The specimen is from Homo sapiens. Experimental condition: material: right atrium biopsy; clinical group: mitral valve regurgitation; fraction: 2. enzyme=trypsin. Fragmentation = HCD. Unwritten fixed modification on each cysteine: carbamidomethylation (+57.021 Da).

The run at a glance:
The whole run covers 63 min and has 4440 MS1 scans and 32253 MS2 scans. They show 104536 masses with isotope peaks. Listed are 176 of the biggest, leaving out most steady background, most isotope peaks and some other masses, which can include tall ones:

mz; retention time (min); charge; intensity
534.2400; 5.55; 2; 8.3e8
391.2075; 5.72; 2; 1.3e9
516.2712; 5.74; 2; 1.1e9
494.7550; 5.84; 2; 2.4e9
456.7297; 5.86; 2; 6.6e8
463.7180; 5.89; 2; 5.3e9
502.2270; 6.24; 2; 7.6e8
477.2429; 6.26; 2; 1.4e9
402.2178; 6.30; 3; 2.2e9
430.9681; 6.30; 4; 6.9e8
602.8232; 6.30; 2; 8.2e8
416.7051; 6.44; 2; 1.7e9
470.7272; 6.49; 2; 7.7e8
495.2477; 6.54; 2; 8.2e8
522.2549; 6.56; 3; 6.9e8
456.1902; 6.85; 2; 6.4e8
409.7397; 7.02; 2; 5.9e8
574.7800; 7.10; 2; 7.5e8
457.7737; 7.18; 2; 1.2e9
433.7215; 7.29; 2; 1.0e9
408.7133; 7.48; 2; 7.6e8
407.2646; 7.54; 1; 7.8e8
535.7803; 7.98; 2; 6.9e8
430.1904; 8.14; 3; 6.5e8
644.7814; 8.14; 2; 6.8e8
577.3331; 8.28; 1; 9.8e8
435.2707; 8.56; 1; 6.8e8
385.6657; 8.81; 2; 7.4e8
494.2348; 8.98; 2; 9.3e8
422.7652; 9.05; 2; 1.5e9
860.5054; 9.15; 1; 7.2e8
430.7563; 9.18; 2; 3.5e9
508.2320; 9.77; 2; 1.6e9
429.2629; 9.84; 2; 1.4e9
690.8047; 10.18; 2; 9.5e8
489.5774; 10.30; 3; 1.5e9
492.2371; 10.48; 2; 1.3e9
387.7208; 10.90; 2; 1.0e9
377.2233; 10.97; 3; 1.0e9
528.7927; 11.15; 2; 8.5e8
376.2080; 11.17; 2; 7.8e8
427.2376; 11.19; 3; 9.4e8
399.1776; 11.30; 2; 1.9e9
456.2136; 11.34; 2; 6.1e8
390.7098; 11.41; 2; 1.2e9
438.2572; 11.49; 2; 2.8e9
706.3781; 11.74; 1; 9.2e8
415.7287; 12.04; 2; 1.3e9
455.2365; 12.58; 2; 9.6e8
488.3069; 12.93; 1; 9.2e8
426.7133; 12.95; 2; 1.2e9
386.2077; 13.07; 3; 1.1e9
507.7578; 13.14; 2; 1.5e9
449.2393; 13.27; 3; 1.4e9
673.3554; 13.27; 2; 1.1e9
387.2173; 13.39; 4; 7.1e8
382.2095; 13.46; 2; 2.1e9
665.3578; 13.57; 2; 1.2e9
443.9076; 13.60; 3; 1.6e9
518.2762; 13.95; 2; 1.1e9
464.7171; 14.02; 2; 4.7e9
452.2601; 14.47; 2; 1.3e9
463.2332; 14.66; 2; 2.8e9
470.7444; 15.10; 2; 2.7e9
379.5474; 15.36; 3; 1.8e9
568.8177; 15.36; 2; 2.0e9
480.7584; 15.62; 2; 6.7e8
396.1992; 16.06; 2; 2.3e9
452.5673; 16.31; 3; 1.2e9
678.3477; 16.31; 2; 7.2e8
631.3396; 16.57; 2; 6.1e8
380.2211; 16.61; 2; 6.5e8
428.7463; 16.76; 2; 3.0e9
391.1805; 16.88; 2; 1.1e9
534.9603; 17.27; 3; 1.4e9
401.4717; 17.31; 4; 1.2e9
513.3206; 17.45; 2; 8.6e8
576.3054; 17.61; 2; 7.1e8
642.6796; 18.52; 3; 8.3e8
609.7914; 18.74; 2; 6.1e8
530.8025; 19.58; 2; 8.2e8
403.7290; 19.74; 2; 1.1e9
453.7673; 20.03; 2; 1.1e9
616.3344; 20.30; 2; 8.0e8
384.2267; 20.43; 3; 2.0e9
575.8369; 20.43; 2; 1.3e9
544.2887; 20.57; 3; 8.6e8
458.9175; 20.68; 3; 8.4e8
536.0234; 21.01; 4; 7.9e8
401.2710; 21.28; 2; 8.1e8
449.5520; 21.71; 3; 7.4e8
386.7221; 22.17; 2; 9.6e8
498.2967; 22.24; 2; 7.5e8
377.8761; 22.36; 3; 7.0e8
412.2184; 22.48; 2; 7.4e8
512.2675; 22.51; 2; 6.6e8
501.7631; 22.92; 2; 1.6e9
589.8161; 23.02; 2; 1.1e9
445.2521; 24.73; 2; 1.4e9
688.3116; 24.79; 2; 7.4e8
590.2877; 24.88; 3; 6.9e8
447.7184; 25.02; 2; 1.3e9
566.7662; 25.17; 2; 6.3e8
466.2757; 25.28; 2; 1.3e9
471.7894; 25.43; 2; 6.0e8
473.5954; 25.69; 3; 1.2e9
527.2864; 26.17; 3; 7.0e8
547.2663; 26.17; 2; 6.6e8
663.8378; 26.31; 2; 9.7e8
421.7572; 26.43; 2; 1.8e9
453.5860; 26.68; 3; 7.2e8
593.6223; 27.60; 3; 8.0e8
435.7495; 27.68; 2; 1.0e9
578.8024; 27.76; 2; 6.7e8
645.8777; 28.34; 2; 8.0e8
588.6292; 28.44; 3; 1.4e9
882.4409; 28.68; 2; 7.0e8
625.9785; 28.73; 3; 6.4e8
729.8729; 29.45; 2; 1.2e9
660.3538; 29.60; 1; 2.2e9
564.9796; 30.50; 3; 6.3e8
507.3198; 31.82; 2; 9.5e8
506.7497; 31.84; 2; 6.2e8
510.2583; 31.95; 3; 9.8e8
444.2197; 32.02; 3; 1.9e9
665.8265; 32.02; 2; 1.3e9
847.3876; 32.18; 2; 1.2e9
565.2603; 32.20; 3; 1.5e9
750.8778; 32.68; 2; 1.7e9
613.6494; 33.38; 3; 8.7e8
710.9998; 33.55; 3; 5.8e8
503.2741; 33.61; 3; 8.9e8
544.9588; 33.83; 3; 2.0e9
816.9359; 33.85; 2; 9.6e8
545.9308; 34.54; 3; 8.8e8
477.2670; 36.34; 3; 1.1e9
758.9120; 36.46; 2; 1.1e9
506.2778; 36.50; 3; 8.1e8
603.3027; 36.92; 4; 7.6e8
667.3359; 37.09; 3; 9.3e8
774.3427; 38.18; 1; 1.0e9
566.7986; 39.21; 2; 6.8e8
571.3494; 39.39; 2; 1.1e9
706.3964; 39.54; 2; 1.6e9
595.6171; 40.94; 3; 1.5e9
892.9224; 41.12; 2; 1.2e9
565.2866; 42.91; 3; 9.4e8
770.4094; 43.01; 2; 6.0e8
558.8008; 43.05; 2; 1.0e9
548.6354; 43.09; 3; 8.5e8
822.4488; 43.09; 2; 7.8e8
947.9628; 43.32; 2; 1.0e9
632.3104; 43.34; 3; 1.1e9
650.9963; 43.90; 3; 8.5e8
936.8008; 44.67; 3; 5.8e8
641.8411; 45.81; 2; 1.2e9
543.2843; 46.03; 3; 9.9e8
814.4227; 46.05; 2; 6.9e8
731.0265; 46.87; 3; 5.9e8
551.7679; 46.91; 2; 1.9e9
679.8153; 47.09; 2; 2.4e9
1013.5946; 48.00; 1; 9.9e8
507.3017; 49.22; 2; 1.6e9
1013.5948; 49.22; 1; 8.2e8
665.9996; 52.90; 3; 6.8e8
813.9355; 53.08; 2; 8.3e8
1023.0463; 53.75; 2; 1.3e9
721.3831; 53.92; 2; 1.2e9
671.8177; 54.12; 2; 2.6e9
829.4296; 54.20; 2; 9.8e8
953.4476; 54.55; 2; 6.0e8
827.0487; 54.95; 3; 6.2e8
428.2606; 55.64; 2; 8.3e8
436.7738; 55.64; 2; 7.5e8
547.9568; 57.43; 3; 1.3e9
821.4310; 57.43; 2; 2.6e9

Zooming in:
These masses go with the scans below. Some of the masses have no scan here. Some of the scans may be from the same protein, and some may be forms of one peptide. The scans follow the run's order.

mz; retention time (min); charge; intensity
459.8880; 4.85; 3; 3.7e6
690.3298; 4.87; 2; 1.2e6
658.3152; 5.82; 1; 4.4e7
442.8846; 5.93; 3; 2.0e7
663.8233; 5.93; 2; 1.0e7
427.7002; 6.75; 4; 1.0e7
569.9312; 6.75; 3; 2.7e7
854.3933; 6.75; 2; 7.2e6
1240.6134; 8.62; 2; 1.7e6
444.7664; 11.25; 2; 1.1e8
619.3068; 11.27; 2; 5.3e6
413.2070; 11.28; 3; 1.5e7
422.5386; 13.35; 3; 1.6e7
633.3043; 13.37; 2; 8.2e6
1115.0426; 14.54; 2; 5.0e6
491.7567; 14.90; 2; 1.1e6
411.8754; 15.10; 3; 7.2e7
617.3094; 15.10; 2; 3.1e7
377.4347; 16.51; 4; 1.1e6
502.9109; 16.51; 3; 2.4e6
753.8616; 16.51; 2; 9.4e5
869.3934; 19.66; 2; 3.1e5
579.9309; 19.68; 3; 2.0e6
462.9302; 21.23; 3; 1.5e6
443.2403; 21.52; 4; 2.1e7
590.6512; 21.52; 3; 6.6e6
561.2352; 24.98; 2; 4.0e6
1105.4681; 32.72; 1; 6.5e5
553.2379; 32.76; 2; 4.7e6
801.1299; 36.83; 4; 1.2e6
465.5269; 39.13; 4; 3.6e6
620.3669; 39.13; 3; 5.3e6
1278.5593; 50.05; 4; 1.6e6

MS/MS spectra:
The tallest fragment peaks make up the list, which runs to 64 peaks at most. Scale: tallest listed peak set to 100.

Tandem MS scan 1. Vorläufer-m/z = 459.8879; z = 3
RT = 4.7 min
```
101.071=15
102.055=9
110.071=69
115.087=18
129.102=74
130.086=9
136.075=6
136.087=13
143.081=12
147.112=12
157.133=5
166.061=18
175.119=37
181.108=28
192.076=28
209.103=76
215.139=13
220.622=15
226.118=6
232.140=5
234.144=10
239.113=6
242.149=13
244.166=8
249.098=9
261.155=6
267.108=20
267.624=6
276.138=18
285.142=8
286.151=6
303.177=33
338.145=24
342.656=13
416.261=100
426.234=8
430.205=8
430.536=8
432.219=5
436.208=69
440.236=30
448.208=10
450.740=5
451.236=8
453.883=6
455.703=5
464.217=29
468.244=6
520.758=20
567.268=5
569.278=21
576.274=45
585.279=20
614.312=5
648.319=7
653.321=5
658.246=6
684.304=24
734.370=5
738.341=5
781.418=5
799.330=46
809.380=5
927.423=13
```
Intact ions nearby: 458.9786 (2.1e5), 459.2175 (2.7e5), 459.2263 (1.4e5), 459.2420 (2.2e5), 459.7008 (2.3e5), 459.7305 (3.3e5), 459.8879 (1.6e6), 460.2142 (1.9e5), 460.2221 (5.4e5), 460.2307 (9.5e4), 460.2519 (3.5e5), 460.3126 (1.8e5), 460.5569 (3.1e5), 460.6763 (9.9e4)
Annotated peaks:
* 101.07 = imm Q
* 102.06 = imm E
* 110.07 = imm H
* 175.12 = y_1
* 181.11 = a_2
* 209.10 = b_2
* 220.62 = y_3^2
* 226.12 = b_4^2
* 239.11 = HE-28 internal
* 249.10 = HE-18 internal
* 267.11 = HE internal
* 276.14 = y_4-18^2
* 285.14 = y_4^2
* 286.15 = y_2-17
* 303.18 = y_2
* 338.15 = b_3
* 342.66 = y_5^2
* 436.21 = y_10^3
* 440.24 = y_3
* 453.88 = prec-18^3
* 455.70 = y_7-17^2
* 464.22 = y_7^2
* 520.76 = y_8^2
* 569.28 = y_4
* 576.27 = y_9-18^2
* 585.28 = y_9^2
* 684.30 = y_5
* 799.33 = y_6
* 809.38 = b_7
* 927.42 = y_7
Suggested sequence: AHELKDDEHQR [confident, 99%]

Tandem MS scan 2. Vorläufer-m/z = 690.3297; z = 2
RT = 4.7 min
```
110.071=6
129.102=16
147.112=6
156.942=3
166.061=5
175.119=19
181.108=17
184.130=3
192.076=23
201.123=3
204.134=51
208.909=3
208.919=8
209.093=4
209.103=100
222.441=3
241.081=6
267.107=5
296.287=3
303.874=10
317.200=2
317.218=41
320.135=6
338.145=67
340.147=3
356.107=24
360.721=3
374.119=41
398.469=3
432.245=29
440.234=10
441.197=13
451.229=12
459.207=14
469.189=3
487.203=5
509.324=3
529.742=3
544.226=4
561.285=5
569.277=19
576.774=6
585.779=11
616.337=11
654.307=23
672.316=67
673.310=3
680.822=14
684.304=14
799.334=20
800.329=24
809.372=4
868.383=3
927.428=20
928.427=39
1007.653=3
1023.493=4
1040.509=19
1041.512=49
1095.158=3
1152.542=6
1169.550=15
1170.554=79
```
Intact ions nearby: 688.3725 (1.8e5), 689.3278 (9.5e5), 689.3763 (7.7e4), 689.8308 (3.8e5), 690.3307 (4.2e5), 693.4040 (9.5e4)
Annotated peaks:
* 110.07 = imm H
* 175.12 = y_1
* 181.11 = a_2
* 209.10 = b_2
* 320.14 = b_3-18
* 338.15 = b_3
* 440.23 = y_3
* 451.23 = b_4
* 569.28 = y_4
* 684.30 = y_5
* 799.33 = y_6
* 809.37 = b_7
* 927.43 = y_7
* 928.43 = y_7 M+1
* 1040.51 = y_8
* 1041.51 = y_8 M+1
* 1169.55 = y_9
* 1170.55 = y_9 M+1
Suggested sequence: AHELKDDEHQR as its M+2 isotope [confident, 99%]

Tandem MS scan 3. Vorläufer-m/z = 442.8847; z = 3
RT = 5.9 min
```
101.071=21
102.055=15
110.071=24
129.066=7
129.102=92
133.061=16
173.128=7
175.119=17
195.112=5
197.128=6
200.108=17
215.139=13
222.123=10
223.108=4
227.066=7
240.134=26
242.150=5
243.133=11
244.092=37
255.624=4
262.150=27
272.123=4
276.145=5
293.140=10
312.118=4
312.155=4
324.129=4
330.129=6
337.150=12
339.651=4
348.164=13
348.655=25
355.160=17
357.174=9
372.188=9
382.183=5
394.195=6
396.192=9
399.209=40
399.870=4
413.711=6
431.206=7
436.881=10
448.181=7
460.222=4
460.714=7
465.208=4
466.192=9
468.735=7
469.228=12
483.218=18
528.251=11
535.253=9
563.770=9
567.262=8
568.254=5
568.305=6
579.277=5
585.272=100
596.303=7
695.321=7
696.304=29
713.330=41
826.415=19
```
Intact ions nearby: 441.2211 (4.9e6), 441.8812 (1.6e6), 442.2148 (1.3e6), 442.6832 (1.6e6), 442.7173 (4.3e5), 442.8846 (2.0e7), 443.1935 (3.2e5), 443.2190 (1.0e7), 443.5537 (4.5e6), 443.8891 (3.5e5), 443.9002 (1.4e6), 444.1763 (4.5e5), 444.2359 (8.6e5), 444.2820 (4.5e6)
Annotated peaks:
* 101.07 = imm Q
* 102.06 = a_1
* 110.07 = imm H
* 175.12 = y_1
* 200.11 = y_3^2
* 240.13 = b_2-18
* 242.15 = QL internal
* 244.09 = DQ internal
* 255.62 = y_4-18^2
* 262.15 = y_2
* 293.14 = y_5^2
* 324.13 = GEH internal
* 348.16 = y_6-18^2
* 348.66 = y_6-17^2
* 355.16 = b_3-18
* 357.17 = y_9^3
* 372.19 = KDQ internal
* 382.18 = y_3-17
* 399.21 = y_3
* 399.87 = y_10^3
* 413.71 = y_7^2
* 436.88 = prec-18^3
* 468.74 = y_8-18^2
* 469.23 = y_8-17^2
* 483.22 = b_4-18
* 528.25 = y_4
* 535.25 = y_9^2
* 567.26 = y_5-18
* 585.27 = y_5
* 596.30 = b_5-18
* 695.32 = y_6-18
* 696.30 = y_6-17
* 713.33 = y_6
* 826.42 = y_7
Suggested sequence: EKDQLQGEHSR [confident, 99%]

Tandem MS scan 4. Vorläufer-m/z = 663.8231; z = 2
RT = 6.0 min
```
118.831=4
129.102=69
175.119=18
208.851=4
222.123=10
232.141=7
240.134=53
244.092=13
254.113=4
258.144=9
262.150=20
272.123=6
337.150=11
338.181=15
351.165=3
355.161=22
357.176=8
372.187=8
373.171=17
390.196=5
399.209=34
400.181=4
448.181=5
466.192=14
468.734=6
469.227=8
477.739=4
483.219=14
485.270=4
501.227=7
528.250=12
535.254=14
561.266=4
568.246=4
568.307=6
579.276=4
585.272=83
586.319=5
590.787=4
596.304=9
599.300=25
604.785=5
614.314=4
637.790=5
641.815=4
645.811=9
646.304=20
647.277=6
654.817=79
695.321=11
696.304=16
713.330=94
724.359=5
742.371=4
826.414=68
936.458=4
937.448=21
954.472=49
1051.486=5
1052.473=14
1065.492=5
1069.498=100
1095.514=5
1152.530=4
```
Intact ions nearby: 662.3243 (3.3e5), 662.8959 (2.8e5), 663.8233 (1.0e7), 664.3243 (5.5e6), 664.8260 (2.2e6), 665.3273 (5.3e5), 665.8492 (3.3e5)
The same neutral mass as scan 3, in a different charge state and at about the same time. Shared peaks include scan 3's y_1, y_2, y_3, y_4, y_5, y_6, y_7 and y_9^2.
Annotated peaks:
* 175.12 = y_1
* 240.13 = b_2-18
* 244.09 = DQ internal
* 258.14 = b_2
* 262.15 = y_2
* 355.16 = b_3-18
* 357.18 = DQL internal
* 372.19 = KDQ internal
* 373.17 = b_3
* 399.21 = y_3
* 468.73 = y_8-18^2
* 469.23 = y_8-17^2
* 477.74 = y_8^2
* 483.22 = b_4-18
* 485.27 = KDQL internal
* 501.23 = b_4
* 528.25 = y_4
* 535.25 = y_9^2
* 568.25 = y_5-17
* 585.27 = y_5
* 586.32 = a_5
* 590.79 = y_10-17^2
* 596.30 = b_5-18
* 599.30 = y_10^2
* 614.31 = b_5
* 654.82 = prec-18^2
* 695.32 = y_6-18
* 696.30 = y_6-17
* 713.33 = y_6
* 724.36 = b_6-18
* 742.37 = b_6
* 826.41 = y_7
* 936.46 = y_8-18
* 937.45 = y_8-17
* 954.47 = y_8
* 1051.49 = y_9-18
* 1052.47 = y_9-17
* 1065.49 = b_9
* 1069.50 = y_9
* 1152.53 = b_10
Suggested sequence: EKDQLQGEHSR [confident, 99%]

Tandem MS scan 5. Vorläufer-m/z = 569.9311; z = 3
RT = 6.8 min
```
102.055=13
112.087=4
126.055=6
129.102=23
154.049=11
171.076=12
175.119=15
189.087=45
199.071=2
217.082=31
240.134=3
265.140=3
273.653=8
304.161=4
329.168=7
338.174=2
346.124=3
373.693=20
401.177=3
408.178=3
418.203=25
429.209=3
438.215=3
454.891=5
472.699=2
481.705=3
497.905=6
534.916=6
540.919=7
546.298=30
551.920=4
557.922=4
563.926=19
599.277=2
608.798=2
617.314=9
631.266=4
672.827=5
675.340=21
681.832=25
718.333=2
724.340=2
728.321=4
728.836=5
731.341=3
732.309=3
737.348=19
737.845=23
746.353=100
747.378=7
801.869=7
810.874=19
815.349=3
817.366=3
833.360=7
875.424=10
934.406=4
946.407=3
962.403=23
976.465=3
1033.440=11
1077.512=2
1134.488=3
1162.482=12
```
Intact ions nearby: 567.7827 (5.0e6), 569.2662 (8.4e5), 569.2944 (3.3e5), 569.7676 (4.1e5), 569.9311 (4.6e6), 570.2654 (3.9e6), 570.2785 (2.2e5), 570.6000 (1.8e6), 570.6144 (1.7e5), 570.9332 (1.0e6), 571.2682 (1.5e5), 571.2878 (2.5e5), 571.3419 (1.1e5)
Annotated peaks:
* 102.06 = imm E
* 112.09 = imm R-17
* 175.12 = y_1
* 189.09 = a_2
* 199.07 = b_2-18
* 217.08 = b_2
* 265.14 = y_4-17^2
* 273.65 = y_4^2
* 304.16 = y_2
* 329.17 = y_5-18^2
* 338.17 = y_5^2
* 346.12 = b_3
* 373.69 = y_6^2
* 401.18 = y_3-17
* 408.18 = b_7-18^2
* 418.20 = y_3
* 429.21 = y_7-18^2
* 438.22 = y_7^2
* 454.89 = y_11^3
* 472.70 = b_8-18^2
* 481.71 = b_8^2
* 497.91 = y_12^3
* 540.92 = y_13^3
* 546.30 = y_4
* 563.93 = prec-18^3
* 608.80 = y_10-17^2
* 617.31 = y_10^2
* 631.27 = b_5
* 672.83 = y_11-18^2
* 675.34 = y_5
* 681.83 = y_11^2
* 732.31 = b_6
* 737.35 = y_12-18^2
* 737.85 = y_12-17^2
* 746.35 = y_12^2
* 801.87 = y_13-18^2
* 810.87 = y_13^2
* 815.35 = b_7-18
* 833.36 = b_7
* 875.42 = y_7
* 934.41 = a_8
* 962.40 = b_8
* 976.47 = y_8
* 1033.44 = b_9
* 1077.51 = y_9
* 1134.49 = a_10
* 1162.48 = b_10
Suggested sequence: SEEERTTEAEKNER [confident, 99%]

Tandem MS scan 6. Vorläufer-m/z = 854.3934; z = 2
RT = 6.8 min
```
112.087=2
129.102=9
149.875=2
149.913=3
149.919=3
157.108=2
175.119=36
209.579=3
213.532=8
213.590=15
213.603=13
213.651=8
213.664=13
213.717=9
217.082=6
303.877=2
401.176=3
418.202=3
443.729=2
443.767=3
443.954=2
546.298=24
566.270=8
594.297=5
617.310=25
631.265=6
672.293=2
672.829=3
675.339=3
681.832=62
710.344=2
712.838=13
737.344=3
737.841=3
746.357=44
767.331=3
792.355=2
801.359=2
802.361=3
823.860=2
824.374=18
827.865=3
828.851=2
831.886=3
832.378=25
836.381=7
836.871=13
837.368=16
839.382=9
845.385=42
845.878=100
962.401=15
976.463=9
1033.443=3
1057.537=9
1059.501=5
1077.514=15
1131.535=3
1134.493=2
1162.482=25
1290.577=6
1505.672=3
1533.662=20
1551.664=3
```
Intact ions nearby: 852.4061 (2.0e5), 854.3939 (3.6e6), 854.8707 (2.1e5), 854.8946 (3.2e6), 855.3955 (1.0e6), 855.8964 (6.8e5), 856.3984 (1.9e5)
The same neutral mass as scan 5, in a different charge state and at about the same time. The peaks in common include scan 5's y_3, y_4, y_5, y_8, y_9, y_10^2, y_11^2 and y_12^2.
Annotated peaks:
* 112.09 = imm R-17
* 157.11 = y_1-18
* 175.12 = y_1
* 217.08 = b_2
* 401.18 = y_3-17
* 418.20 = y_3
* 546.30 = y_4
* 617.31 = y_10^2
* 631.27 = b_5
* 672.83 = y_11-18^2
* 675.34 = y_5
* 681.83 = y_11^2
* 737.34 = y_12-18^2
* 737.84 = y_12-17^2
* 746.36 = y_12^2
* 767.33 = b_13^2
* 802.36 = y_13-17^2
* 845.39 = prec-18^2
* 845.88 = prec-17^2
* 962.40 = b_8
* 976.46 = y_8
* 1033.44 = b_9
* 1059.50 = y_9-18
* 1077.51 = y_9
* 1134.49 = a_10
* 1162.48 = b_10
* 1290.58 = b_11
* 1505.67 = a_13
* 1533.66 = b_13
Suggested sequence: SEEERTTEAEKNER [confident, 99%]

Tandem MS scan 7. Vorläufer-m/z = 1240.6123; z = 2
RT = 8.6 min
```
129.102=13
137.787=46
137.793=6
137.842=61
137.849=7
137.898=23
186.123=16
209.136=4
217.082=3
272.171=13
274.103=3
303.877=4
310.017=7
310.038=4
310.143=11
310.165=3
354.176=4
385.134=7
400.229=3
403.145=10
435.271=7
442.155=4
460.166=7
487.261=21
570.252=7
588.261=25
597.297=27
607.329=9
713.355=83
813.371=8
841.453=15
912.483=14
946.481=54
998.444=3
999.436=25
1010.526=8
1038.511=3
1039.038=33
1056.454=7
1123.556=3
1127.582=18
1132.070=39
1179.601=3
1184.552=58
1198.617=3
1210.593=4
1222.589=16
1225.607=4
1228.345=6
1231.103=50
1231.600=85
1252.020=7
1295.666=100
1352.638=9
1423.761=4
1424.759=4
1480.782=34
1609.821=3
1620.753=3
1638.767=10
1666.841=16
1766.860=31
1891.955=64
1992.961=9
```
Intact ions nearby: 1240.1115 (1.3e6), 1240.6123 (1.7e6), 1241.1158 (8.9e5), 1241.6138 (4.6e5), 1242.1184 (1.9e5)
Annotated peaks:
* 186.12 = GK internal
* 217.08 = b_2
* 272.17 = y_2
* 274.10 = b_3
* 385.13 = b_4-18
* 400.23 = y_3
* 403.15 = b_4
* 442.16 = b_5-18
* 460.17 = b_5
* 487.26 = y_4
* 570.25 = b_6-18
* 588.26 = b_6
* 597.30 = PQGEGK internal
* 713.36 = y_6
* 813.37 = b_8
* 841.45 = y_7
* 912.48 = y_8
* 946.48 = y_18^2
* 999.44 = b_10
* 1010.53 = y_19^2
* 1039.04 = y_20^2
* 1056.45 = b_11
* 1123.56 = y_22-17^2
* 1127.58 = y_10
* 1132.07 = y_22^2
* 1184.55 = b_12
* 1198.62 = y_11
* 1231.10 = prec-18^2
* 1231.60 = prec-17^2
* 1295.67 = y_12
* 1352.64 = b_14
* 1423.76 = y_13
* 1424.76 = y_13 M+1
* 1480.78 = y_14
* 1609.82 = y_15
* 1620.75 = b_17-18
* 1638.77 = b_17
* 1666.84 = y_16
* 1766.86 = b_18
* 1891.96 = y_18
* 1992.96 = b_20
Suggested sequence: SEGEGKPQGEGKPASQAKPESQPR as its M+1 isotope [confident, 99%]

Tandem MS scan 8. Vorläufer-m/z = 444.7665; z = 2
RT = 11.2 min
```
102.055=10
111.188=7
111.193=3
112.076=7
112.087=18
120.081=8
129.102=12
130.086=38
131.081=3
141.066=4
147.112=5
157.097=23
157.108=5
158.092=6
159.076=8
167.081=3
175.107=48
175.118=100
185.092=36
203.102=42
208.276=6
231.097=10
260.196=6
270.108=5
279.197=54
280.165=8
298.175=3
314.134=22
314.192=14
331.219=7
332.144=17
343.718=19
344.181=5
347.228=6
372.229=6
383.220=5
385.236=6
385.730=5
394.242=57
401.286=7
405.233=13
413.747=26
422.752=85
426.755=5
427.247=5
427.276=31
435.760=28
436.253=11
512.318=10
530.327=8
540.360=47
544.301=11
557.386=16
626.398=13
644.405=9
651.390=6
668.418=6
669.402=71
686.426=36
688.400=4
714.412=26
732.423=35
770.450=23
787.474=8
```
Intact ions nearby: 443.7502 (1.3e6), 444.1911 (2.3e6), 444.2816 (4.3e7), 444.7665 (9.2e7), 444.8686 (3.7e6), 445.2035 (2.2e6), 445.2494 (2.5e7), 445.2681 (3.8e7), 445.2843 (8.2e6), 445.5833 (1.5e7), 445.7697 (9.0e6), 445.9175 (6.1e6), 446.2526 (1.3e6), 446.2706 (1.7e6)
Annotated peaks:
* 102.06 = imm E
* 112.09 = imm R-17
* 157.11 = y_1-18
* 158.09 = y_1-17
* 175.11 = a_2
* 175.12 = y_1
* 185.09 = b_2-18
* 203.10 = b_2
* 231.10 = TE internal
* 279.20 = y_4^2
* 314.13 = b_3-18
* 314.19 = y_2-17
* 331.22 = y_2
* 332.14 = b_3
* 343.72 = y_5^2
* 344.18 = TEL internal
* 385.24 = y_6-18^2
* 385.73 = y_6-17^2
* 394.24 = y_6^2
* 427.28 = y_3-17
* 435.76 = prec-18^2
* 436.25 = prec-17^2
* 512.32 = ELIR internal
* 540.36 = y_4-17
* 557.39 = y_4
* 668.42 = y_5-18
* 669.40 = y_5-17
* 686.43 = y_5
* 714.41 = b_6
* 770.45 = y_6-17
* 787.47 = y_6
Suggested sequence: TTELIRR [confident, 98%]

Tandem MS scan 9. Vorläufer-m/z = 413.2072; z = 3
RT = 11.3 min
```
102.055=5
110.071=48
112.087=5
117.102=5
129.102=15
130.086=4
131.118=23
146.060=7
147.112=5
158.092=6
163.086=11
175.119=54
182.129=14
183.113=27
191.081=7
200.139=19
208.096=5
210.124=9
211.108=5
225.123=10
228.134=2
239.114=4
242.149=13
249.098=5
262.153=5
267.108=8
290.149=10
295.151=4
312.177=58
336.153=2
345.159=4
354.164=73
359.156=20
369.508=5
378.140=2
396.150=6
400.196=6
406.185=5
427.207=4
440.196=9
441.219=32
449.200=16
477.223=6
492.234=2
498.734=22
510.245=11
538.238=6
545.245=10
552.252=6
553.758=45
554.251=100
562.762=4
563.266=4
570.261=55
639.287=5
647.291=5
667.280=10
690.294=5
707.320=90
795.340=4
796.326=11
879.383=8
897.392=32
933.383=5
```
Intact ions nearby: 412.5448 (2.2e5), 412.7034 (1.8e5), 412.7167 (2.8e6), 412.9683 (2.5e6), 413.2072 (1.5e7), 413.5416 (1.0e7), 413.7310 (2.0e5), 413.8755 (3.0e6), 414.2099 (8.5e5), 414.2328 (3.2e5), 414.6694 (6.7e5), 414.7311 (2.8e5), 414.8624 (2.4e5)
Annotated peaks:
* 102.06 = imm E
* 110.07 = imm H
* 112.09 = imm R-17
* 158.09 = y_1-17
* 175.12 = y_1
* 200.14 = QV-28 internal
* 225.12 = b_2-17
* 228.13 = QV internal
* 239.11 = HE-28 internal
* 242.15 = b_2
* 249.10 = HE-18 internal
* 262.15 = VW(+3.99)-28 internal
* 267.11 = HE internal
* 290.15 = VW(+3.99) internal
* 295.15 = y_2-17
* 312.18 = y_2
* 345.16 = y_5-18^2
* 354.16 = y_5^2
* 378.14 = HEE-18 internal
* 396.15 = HEE internal
* 427.21 = VW(+3.99)H internal
* 440.20 = y_6-18^2
* 441.22 = y_3
* 449.20 = y_6^2
* 498.73 = y_7^2
* 552.25 = y_4-18
* 553.76 = y_8-18^2
* 554.25 = y_8-17^2
* 562.76 = y_8^2
* 563.27 = y_8^2 M+1
* 570.26 = y_4
* 690.29 = y_5-17
* 707.32 = y_5
* 879.38 = y_6-18
* 897.39 = y_6
Suggested sequence: IQVW(+3.99)HEEHR [fairly confident, 90%]

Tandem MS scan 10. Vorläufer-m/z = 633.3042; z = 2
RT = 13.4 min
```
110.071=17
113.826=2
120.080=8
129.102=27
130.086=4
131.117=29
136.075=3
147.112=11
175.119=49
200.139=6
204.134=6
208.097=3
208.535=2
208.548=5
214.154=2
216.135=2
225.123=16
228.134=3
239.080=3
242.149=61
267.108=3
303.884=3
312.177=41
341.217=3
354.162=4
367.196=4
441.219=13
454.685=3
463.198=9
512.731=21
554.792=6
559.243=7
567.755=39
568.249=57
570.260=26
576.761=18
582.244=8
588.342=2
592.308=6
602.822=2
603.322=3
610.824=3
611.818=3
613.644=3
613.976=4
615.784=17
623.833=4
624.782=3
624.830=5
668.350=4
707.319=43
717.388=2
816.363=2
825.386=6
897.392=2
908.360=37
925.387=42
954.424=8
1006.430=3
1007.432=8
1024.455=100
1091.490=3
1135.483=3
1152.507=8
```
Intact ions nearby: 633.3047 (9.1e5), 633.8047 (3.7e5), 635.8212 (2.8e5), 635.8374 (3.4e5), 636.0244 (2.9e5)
Compared with scan 9, this peptide measures about 27.99 Da heavier. Shared peaks include scan 9's b_2, y_1, y_2, y_3, y_4, y_5 and y_5^2. Moved by the same mass, divided by the ion's charge: that scan's y_6 to 925.39, y_6^2 to 463.20, y_7^2 to 512.73, y_8^2 to 576.76.
Annotated peaks:
* 110.07 = imm H
* 175.12 = y_1
* 200.14 = QV-28 internal
* 214.15 = a_2
* 225.12 = b_2-17
* 228.13 = QV internal
* 242.15 = b_2
* 267.11 = HE internal
* 312.18 = y_2
* 341.22 = b_3
* 354.16 = y_5^2
* 441.22 = y_3
* 454.69 = y_6-17^2
* 463.20 = y_6^2
* 512.73 = y_7^2
* 567.76 = y_8-18^2
* 568.25 = y_8-17^2
* 570.26 = y_4
* 576.76 = y_8^2
* 707.32 = y_5
* 825.39 = b_6
* 908.36 = y_6-17
* 925.39 = y_6
* 954.42 = b_7
* 1007.43 = y_7-17
* 1024.46 = y_7
* 1091.49 = b_8
* 1135.48 = y_8-17
* 1152.51 = y_8
Suggested sequence: IQVW(+31.99)HEEHR [fairly confident, 90%]

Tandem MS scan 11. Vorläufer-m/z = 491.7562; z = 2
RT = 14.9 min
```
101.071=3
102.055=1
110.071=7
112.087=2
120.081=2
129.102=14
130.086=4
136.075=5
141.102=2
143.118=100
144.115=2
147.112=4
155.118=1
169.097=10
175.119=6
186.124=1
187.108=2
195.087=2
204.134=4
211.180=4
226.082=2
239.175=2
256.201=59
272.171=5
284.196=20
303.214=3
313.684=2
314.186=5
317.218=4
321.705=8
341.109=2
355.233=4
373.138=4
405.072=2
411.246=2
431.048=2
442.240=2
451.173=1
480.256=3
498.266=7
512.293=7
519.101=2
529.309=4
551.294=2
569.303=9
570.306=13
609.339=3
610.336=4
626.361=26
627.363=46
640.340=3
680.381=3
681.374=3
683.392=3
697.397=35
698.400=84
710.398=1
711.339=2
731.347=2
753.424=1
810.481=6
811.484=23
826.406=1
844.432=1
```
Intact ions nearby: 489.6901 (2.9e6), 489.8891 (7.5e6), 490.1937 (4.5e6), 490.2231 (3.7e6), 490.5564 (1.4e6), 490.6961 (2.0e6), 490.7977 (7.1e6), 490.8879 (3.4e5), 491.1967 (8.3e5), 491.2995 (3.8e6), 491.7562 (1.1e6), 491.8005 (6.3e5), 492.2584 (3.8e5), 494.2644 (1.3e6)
Annotated peaks:
* 101.07 = imm Q
* 112.09 = imm R-17
* 175.12 = y_1
* 226.08 = b_2
* 272.17 = y_2
* 321.71 = y_5^2
* 341.11 = b_3
* 411.25 = y_3-17
* 512.29 = y_4-17
* 711.34 = b_6
Suggested sequence: (-17.03)-QNDLTRPR [fairly confident, 90%]

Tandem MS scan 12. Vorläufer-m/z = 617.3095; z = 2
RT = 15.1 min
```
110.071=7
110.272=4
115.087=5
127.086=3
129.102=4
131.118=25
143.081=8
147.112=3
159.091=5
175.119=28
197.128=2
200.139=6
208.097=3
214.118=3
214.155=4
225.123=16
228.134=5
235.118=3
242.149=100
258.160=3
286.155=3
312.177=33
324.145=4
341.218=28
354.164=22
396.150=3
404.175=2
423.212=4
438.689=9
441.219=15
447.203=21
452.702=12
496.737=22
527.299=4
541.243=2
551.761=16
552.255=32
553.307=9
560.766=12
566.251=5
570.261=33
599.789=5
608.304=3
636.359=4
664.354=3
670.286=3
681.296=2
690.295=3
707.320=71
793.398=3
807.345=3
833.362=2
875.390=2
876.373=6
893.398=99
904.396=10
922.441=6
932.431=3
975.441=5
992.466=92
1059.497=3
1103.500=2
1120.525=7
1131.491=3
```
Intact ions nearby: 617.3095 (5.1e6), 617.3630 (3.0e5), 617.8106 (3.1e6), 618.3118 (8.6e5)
Compared with scan 9, this peptide measures about 4.00 Da lighter. Recurring here: scan 9's b_2, y_1, y_2, y_3, y_4, y_5 and y_5^2. Moved by the same mass, divided by the ion's charge: scan 9's y_6 to 893.40, y_6^2 to 447.20, y_7^2 to 496.74, y_8^2 to 560.77.
Annotated peaks:
* 110.07 = imm H
* 159.09 = imm W
* 175.12 = y_1
* 200.14 = QV-28 internal
* 214.16 = a_2
* 225.12 = b_2-17
* 228.13 = QV internal
* 242.15 = b_2
* 258.16 = VW-28 internal
* 286.16 = VW internal
* 312.18 = y_2
* 324.15 = WH internal
* 341.22 = b_3
* 354.16 = y_5^2
* 396.15 = HEE internal
* 423.21 = y_3-18
* 438.69 = y_6-17^2
* 441.22 = y_3
* 447.20 = y_6^2
* 496.74 = y_7^2
* 527.30 = b_4
* 551.76 = y_8-18^2
* 552.26 = y_4-18
* 560.77 = y_8^2
* 570.26 = y_4
* 608.30 = prec-18^2
* 636.36 = a_5
* 664.35 = b_5
* 690.30 = y_5-17
* 707.32 = y_5
* 793.40 = b_6
* 875.39 = y_6-18
* 876.37 = y_6-17
* 893.40 = y_6
* 922.44 = b_7
* 975.44 = y_7-17
* 992.47 = y_7
* 1059.50 = b_8
* 1103.50 = y_8-17
* 1120.53 = y_8
Suggested sequence: IQVWHEEHR [confident, 99%]

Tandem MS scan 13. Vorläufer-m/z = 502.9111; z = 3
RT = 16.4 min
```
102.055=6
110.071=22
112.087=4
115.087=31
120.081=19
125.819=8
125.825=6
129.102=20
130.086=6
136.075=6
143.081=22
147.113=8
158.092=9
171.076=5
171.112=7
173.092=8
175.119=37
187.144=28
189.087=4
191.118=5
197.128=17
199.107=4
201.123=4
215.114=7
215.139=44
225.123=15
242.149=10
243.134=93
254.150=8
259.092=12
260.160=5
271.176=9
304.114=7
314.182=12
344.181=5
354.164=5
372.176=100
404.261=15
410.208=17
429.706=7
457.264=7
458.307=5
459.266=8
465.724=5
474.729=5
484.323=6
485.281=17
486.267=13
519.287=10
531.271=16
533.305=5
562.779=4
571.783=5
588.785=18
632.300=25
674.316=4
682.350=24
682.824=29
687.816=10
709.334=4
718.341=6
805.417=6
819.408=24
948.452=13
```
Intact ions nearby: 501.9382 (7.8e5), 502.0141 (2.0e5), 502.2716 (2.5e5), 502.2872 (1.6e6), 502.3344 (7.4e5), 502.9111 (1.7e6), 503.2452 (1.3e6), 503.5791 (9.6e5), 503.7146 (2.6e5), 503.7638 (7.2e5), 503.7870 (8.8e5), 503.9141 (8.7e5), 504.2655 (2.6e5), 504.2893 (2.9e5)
Annotated peaks:
* 102.06 = imm E
* 110.07 = imm H
* 112.09 = imm R-17
* 115.09 = a_2
* 136.08 = imm Y
* 143.08 = b_2
* 158.09 = y_1-17
* 175.12 = y_1
* 304.11 = TSD internal
* 404.26 = y_3
* 410.21 = y_6^2
* 465.72 = y_7-18^2
* 474.73 = y_7^2
* 519.29 = y_4
* 531.27 = y_8^2
* 588.79 = y_9^2
* 632.30 = y_10^2
* 674.32 = y_11-17^2
* 682.35 = y_5
* 682.82 = y_11^2
* 709.33 = y_12-18^2
* 718.34 = y_12^2
* 819.41 = y_6
* 948.45 = y_7
Suggested sequence: AATSDLEHYDKTR [confident, 99%]

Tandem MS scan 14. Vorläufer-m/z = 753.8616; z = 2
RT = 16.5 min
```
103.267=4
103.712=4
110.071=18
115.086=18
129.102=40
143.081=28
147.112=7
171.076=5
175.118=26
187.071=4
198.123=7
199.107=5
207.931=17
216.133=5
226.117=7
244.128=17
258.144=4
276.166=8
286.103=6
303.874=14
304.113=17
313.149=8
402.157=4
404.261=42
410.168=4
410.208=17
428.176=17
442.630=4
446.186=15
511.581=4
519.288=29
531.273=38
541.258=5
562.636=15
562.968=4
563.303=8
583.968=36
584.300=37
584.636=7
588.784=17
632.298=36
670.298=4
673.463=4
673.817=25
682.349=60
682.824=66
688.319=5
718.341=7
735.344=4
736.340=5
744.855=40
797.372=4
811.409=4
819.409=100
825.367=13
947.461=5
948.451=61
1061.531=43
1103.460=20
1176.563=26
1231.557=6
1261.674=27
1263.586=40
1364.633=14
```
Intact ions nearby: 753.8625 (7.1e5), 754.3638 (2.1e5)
Same neutral mass as scan 13, in a different charge state and at about the same time. The peaks in common include that scan's y_6, y_6^2, y_7, y_8^2, y_9^2, y_10^2, y_11^2 and y_12^2.
Annotated peaks:
* 110.07 = imm H
* 115.09 = a_2
* 143.08 = b_2
* 175.12 = y_1
* 216.13 = a_3
* 226.12 = b_3-18
* 244.13 = b_3
* 276.17 = y_2
* 286.10 = TSD-18 internal
* 304.11 = TSD internal
* 313.15 = b_4-18
* 404.26 = y_3
* 410.21 = y_6^2
* 428.18 = b_5-18
* 446.19 = b_5
* 519.29 = y_4
* 531.27 = y_8^2
* 541.26 = b_6-18
* 588.78 = y_9^2
* 632.30 = y_10^2
* 670.30 = b_7-18
* 673.82 = y_11-18^2
* 682.35 = y_5
* 682.82 = y_11^2
* 688.32 = b_7
* 718.34 = y_12^2
* 744.86 = prec-18^2
* 797.37 = a_8
* 819.41 = y_6
* 825.37 = b_8
* 948.45 = y_7
* 1061.53 = y_8
* 1103.46 = b_10
* 1176.56 = y_9
* 1231.56 = b_11
* 1263.59 = y_10
* 1364.63 = y_11
Suggested sequence: AATSDLEHYDKTR [confident, 99%]

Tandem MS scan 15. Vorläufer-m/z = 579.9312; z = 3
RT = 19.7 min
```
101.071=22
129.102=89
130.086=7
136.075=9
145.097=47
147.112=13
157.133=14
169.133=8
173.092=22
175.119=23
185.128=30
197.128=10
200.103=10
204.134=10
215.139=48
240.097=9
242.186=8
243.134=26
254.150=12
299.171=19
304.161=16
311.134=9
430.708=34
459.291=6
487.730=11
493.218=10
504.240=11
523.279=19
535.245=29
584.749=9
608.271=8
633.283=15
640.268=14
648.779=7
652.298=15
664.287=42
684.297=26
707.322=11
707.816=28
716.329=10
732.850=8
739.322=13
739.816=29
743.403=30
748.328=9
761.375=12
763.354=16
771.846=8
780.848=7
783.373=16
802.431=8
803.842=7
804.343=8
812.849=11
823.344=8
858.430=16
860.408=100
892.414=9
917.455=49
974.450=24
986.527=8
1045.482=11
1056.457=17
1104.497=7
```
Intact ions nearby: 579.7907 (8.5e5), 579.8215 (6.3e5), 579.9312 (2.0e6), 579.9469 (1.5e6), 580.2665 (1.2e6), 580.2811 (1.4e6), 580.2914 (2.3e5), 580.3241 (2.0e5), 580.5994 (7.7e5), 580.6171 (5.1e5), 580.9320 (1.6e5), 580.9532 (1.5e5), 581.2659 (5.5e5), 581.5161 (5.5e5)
Annotated peaks:
* 101.07 = imm Q
* 175.12 = y_1
* 215.14 = a_2
* 243.13 = b_2
* 304.16 = y_2
* 504.24 = y_4
* 584.75 = y_9^2
* 633.28 = y_5
* 640.27 = y_10-17^2
* 648.78 = y_10^2
* 652.30 = y_11-64^2
* 684.30 = y_11^2
* 716.33 = y_12-64^2
* 739.32 = y_12-18^2
* 739.82 = y_12-17^2
* 748.33 = y_12^2
* 761.38 = y_6
* 780.85 = y_13-64^2
* 803.84 = y_13-18^2
* 804.34 = y_13-17^2
* 812.85 = y_13^2
* 892.41 = y_7
* 1104.50 = y_9-64
Suggested sequence: LEQAQEM(+15.99)MKEAEER [fairly confident, 95%]

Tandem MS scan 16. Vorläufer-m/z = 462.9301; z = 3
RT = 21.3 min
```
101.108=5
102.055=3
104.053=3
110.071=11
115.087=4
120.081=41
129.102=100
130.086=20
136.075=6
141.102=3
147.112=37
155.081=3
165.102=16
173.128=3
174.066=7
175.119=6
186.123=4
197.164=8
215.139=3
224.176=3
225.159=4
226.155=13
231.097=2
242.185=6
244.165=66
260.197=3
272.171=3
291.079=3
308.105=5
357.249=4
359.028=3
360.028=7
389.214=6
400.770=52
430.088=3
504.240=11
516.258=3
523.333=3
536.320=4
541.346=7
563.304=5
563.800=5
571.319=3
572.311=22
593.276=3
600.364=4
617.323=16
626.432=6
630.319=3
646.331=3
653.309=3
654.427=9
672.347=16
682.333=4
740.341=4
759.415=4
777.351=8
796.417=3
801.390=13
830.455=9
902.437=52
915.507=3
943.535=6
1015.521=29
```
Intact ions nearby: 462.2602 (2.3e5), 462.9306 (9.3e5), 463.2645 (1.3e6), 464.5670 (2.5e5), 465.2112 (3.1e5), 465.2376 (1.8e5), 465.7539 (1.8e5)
Annotated peaks:
* 101.11 = a_1
* 102.06 = imm E
* 104.05 = imm M
* 129.10 = y_1-18
* 130.09 = y_1-17
* 147.11 = y_1
* 224.18 = b_2-18
* 225.16 = b_2-17
* 226.16 = y_2-18
* 242.19 = b_2
* 244.17 = y_2
* 516.26 = LMRD internal
* 563.30 = b_10-18^2
* 563.80 = b_10-17^2
* 572.31 = b_10^2
* 646.33 = y_5
* 759.42 = y_6
* 915.51 = y_8
Suggested sequence: KLTEGVLMRDPK [confident, 98%]
Probably mixed in: FCLDNGAK/2 at m/z 462.72, with b_2 308.11, y_4 389.21, y_5 504.24, y_6 617.32, y_7 777.35

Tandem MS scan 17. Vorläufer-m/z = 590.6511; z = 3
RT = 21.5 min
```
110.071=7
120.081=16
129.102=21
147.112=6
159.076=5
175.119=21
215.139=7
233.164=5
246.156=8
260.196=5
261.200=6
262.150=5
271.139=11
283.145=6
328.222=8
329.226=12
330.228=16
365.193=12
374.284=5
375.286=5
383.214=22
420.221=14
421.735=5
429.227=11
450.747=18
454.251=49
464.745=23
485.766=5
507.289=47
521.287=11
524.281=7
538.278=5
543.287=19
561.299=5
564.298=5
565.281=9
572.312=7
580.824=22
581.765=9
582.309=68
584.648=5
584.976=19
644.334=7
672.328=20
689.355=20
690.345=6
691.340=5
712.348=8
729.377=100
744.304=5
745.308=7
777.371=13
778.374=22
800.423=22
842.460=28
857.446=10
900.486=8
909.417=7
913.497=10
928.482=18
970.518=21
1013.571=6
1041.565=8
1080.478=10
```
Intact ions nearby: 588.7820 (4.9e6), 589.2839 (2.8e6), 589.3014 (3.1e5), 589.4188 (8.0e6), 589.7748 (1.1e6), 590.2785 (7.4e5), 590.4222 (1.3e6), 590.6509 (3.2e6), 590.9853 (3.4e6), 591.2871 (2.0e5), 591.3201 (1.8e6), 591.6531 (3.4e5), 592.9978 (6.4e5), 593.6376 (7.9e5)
Annotated peaks:
* 110.07 = imm H
* 120.08 = imm F
* 159.08 = b_2
* 175.12 = y_1
* 246.16 = y_2
* 283.15 = y_5-17^2
* 365.19 = y_6^2
* 383.21 = y_3
* 420.22 = b_8-18^2
* 421.74 = y_7^2
* 429.23 = b_8^2
* 454.25 = y_4
* 464.75 = b_9^2
* 485.77 = y_9^2
* 521.29 = b_10^2
* 543.29 = b_5
* 565.28 = y_5-17
* 582.31 = y_5
* 584.65 = prec-18^3
* 584.98 = prec-17^3
* 644.33 = a_6
* 672.33 = b_6
* 712.35 = y_6-17
* 729.38 = y_6
* 800.42 = b_7
* 842.46 = y_7
* 857.45 = b_8
* 900.49 = a_9
* 913.50 = y_8
* 928.48 = b_9
* 970.52 = y_9
* 1013.57 = a_10
* 1041.57 = b_10
Suggested sequence: ASLRDEKGALFQAHAR [confident, 99%]

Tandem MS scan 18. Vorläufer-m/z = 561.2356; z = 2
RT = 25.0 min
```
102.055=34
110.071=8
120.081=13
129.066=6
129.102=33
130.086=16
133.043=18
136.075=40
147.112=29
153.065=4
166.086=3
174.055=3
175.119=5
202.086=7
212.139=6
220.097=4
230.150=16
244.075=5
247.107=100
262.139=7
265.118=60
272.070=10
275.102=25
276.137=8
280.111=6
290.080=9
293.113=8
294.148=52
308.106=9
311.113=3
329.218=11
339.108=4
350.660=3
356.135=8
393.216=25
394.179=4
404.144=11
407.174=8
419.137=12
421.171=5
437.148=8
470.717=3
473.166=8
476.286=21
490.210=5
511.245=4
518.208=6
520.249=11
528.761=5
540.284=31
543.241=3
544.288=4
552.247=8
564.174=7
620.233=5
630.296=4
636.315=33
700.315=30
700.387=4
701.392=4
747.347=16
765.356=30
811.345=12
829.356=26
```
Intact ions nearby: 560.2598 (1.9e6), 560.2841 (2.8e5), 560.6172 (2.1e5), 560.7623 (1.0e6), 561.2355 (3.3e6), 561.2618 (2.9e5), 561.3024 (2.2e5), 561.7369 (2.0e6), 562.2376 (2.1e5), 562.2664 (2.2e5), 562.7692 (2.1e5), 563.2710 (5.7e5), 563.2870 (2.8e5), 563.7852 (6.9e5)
Annotated peaks:
* 102.06 = a_1
* 120.08 = imm F
* 129.10 = y_1-18
* 130.09 = y_1-17
* 133.04 = imm C(cam)
* 136.08 = imm Y
* 147.11 = y_1
* 230.15 = y_2-64
* 265.12 = a_2
* 272.07 = EC-18 internal
* 275.10 = b_2-18
* 276.14 = y_2-18
* 280.11 = CF-28 internal
* 290.08 = EC internal
* 293.11 = b_2
* 294.15 = y_2
* 308.11 = CF internal
* 329.22 = y_3-64
* 350.66 = y_5^2
* 393.22 = y_3
* 394.18 = FVM(+15.99) internal
* 404.14 = b_3-18
* 407.17 = CFV internal
* 419.14 = ECF-18 internal
* 437.15 = ECF internal
* 476.29 = y_4-64
* 540.28 = y_4
* 564.17 = b_4-18
* 636.32 = y_5-64
* 700.32 = y_5
* 765.36 = y_6-64
* 811.35 = y_6-18
* 829.36 = y_6
Suggested sequence: EYECFVM(+15.99)K [confident, 99%]

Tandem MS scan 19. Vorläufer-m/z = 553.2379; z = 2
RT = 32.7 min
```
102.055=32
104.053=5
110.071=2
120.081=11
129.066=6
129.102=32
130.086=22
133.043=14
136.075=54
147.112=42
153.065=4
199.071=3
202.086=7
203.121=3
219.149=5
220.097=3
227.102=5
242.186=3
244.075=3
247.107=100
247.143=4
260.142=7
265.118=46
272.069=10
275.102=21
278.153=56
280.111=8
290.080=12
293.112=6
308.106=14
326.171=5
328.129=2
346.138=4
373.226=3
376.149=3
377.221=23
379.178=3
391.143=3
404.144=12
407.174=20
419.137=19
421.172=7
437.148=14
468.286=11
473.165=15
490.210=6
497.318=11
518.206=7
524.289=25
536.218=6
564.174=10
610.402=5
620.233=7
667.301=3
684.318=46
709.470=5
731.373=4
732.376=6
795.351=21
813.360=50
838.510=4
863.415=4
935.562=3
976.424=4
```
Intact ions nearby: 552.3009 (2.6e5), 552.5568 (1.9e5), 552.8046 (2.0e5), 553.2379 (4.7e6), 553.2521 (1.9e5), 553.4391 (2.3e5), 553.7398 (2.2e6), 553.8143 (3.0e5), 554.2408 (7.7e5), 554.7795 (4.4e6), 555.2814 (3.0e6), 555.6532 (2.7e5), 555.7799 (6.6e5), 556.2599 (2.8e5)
Against scan 18, this peptide measures about 16.00 Da lighter. Recurring here: scan 18's b_2 and y_1. Moved by the same mass: scan 18's y_2 to 278.15, y_3 to 377.22, y_4 to 524.29, y_5 to 684.32, y_6 to 813.36.
Annotated peaks:
* 102.06 = a_1
* 104.05 = imm M
* 120.08 = imm F
* 129.10 = y_1-18
* 130.09 = y_1-17
* 133.04 = imm C(cam)
* 136.08 = imm Y
* 147.11 = y_1
* 219.15 = FV-28 internal
* 247.14 = FV internal
* 260.14 = y_2-18
* 265.12 = a_2
* 272.07 = EC-18 internal
* 275.10 = b_2-18
* 278.15 = y_2
* 280.11 = CF-28 internal
* 290.08 = EC internal
* 293.11 = b_2
* 308.11 = CF internal
* 377.22 = y_3
* 404.14 = b_3-18
* 407.17 = CFV internal
* 419.14 = ECF-18 internal
* 437.15 = ECF internal
* 524.29 = y_4
* 536.22 = ECFV internal
* 564.17 = b_4-18
* 684.32 = y_5
* 795.35 = y_6-18
* 813.36 = y_6
* 976.42 = y_7
Suggested sequence: EYECFVMK [confident, 99%]

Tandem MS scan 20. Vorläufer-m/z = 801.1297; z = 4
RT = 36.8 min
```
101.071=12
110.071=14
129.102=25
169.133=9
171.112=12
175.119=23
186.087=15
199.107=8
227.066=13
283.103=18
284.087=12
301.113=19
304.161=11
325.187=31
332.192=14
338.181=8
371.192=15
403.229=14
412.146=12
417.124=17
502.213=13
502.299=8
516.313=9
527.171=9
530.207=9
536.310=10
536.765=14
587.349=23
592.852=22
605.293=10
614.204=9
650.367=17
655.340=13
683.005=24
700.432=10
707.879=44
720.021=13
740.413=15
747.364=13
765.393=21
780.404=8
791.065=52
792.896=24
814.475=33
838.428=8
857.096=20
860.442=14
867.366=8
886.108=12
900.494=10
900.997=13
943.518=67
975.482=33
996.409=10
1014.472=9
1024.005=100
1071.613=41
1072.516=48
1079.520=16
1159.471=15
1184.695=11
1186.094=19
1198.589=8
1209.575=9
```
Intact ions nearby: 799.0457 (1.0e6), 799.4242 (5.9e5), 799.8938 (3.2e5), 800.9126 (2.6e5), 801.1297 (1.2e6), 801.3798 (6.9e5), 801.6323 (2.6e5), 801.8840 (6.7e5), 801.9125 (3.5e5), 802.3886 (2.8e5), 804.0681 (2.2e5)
Annotated peaks:
* 101.07 = imm Q
* 110.07 = imm H
* 175.12 = y_1
* 227.07 = b_2-18
* 284.09 = b_3-18
* 301.11 = DGQ internal
* 325.19 = PVQ internal
* 412.15 = b_4-18
* 527.17 = b_5-18
* 536.77 = y_9^2
* 605.29 = y_10^2
* 614.20 = b_6-18
* 683.01 = y_18^3
* 747.36 = y_6
* 791.07 = y_21^3
* 857.10 = y_23^3
* 860.44 = y_7
* 886.11 = y_24^3
* 975.48 = y_8
* 1024.01 = y_18^2
* 1072.52 = y_9
* 1079.52 = y_19-17^2
* 1186.09 = y_21^2
* 1209.58 = y_10
Suggested sequence: EDGQDSPTPVQPPEKEASVHPDISEELNR as its M+1 isotope [fairly confident, 90%]

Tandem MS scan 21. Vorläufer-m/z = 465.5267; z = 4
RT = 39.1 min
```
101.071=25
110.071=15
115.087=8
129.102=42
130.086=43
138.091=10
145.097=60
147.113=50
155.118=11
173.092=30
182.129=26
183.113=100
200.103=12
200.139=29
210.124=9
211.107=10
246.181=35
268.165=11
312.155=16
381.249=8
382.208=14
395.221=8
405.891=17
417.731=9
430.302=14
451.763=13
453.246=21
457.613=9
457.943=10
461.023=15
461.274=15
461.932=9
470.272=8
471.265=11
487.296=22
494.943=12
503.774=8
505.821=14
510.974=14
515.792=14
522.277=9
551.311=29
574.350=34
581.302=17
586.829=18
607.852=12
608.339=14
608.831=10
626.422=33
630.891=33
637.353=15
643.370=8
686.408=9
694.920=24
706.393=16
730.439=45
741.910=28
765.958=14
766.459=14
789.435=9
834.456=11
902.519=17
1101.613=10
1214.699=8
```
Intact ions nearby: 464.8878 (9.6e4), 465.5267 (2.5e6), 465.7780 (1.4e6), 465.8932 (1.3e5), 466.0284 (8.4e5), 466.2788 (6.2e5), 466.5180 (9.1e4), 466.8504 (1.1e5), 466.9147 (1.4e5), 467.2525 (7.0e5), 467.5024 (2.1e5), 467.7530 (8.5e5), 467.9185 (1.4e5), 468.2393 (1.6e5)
Annotated peaks:
* 101.07 = a_1
* 110.07 = imm H
* 129.10 = y_1-18
* 130.09 = y_1-17
* 145.10 = TA-28 internal
* 147.11 = y_1
* 173.09 = TA internal
* 200.10 = AQ internal
* 200.14 = a_2
* 210.12 = b_2-18
* 211.11 = b_2-17
* 246.18 = y_2
* 268.17 = PVA internal
* 312.16 = b_3-17
* 381.25 = PVAI internal
* 382.21 = b_4-18
* 430.30 = y_4
* 453.25 = b_5-18
* 461.02 = prec-18^4
* 461.27 = prec-17^4
* 487.30 = y_13^3
* 505.82 = y_9^2
* 510.97 = y_14^3
* 522.28 = HLRD internal
* 551.31 = b_10-17^2
* 574.35 = y_10^2
* 581.30 = b_6-18
* 626.42 = y_6
* 630.89 = y_11^2
* 686.41 = y_12-17^2
* 694.92 = y_12^2
* 706.39 = b_13-18^2
* 730.44 = y_13^2
* 741.91 = b_14-18^2
* 765.96 = y_14^2
* 766.46 = y_14^2 M+1
* 1101.61 = b_10-17
Suggested sequence: QVTAAQLHLRDPVAIVK [confident, 99%]

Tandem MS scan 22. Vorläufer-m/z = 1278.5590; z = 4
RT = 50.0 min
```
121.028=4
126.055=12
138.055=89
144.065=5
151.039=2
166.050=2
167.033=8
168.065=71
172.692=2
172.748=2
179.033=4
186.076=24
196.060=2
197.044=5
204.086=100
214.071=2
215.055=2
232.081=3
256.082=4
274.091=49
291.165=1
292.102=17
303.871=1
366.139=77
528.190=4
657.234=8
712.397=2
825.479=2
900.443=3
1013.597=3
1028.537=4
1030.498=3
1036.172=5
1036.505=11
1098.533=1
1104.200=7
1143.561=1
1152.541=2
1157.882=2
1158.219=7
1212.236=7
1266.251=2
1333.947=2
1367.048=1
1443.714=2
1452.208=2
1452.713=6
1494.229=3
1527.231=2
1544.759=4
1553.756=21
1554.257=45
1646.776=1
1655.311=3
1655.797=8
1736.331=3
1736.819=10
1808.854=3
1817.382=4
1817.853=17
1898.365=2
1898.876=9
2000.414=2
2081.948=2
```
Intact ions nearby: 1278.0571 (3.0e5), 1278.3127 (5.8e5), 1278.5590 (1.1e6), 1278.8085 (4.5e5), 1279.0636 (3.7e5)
Annotated peaks: none made
Suggested sequence: unidentified

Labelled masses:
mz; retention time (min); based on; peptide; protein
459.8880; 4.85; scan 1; AHELKDDEHQR; AFG1L
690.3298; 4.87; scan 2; AHELKDDEHQR as its M+2 isotope; AFG1L
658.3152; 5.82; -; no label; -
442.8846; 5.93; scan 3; EKDQLQGEHSR; TXLNB
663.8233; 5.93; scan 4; EKDQLQGEHSR; TXLNB
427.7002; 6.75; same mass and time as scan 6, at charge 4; SEEERTTEAEKNER; MSN
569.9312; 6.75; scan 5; SEEERTTEAEKNER; MSN
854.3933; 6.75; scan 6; SEEERTTEAEKNER; MSN
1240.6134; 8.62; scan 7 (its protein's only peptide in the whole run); SEGEGKPQGEGKPASQAKPESQPR as its M+1 isotope; TCEAL3 (rests on one peptide)
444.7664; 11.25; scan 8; TTELIRR; TFAM
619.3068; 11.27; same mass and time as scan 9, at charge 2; IQVW(+3.99)HEEHR; MSN
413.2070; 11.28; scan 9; IQVW(+3.99)HEEHR; MSN
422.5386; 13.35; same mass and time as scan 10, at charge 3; IQVW(+31.99)HEEHR; MSN
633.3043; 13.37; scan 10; IQVW(+31.99)HEEHR; MSN
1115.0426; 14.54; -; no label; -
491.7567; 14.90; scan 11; (-17.03)-QNDLTRPR; AFG1L
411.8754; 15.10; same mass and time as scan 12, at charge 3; IQVWHEEHR; MSN
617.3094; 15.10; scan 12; IQVWHEEHR; MSN
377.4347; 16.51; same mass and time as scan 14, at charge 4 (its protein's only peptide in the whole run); AATSDLEHYDKTR; NUCB2 (rests on one peptide)
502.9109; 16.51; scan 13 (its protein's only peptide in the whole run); AATSDLEHYDKTR; NUCB2 (rests on one peptide)
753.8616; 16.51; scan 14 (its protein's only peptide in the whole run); AATSDLEHYDKTR; NUCB2 (rests on one peptide)
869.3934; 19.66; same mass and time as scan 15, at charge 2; LEQAQEM(+15.99)MKEAEER; TXLNB
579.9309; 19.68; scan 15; LEQAQEM(+15.99)MKEAEER; TXLNB
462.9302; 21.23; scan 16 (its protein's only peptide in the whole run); KLTEGVLMRDPK; RNF31 (rests on one peptide)
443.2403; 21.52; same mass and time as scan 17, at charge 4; ASLRDEKGALFQAHAR; ACOT2 (or a close relative)
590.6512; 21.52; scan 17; ASLRDEKGALFQAHAR; ACOT2 (or a close relative)
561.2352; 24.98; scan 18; EYECFVM(+15.99)K; TXLNB
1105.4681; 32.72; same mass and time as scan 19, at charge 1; EYECFVMK; TXLNB
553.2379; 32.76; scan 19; EYECFVMK; TXLNB
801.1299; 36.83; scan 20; EDGQDSPTPVQPPEKEASVHPDISEELNR as its M+1 isotope; TXLNB
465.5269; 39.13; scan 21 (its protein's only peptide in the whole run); QVTAAQLHLRDPVAIVK; MRPL13 (rests on one peptide)
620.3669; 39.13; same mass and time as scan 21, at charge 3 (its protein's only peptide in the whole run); QVTAAQLHLRDPVAIVK; MRPL13 (rests on one peptide)
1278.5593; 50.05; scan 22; no label; -

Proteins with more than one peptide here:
- Scans 1, 2 and 11: 2 peptides of AFG1-like ATPase (AFG1L, Q8WV93). These scans cover residues 85-95 and 318-325 of its 481 residues.
- Scans 3, 4, 15, 18, 19 and 20: 4 peptides of Beta-taxilin (TXLNB, Q8N3L3). These scans cover residues 33-61, 196-206, 314-327 and 429-436 of its 684 residues.
- Scans 5, 6, 9, 10 and 12: 2 peptides of Moesin (MSN, P26038). These scans cover residues 172-180 and 504-517 of its 577 residues.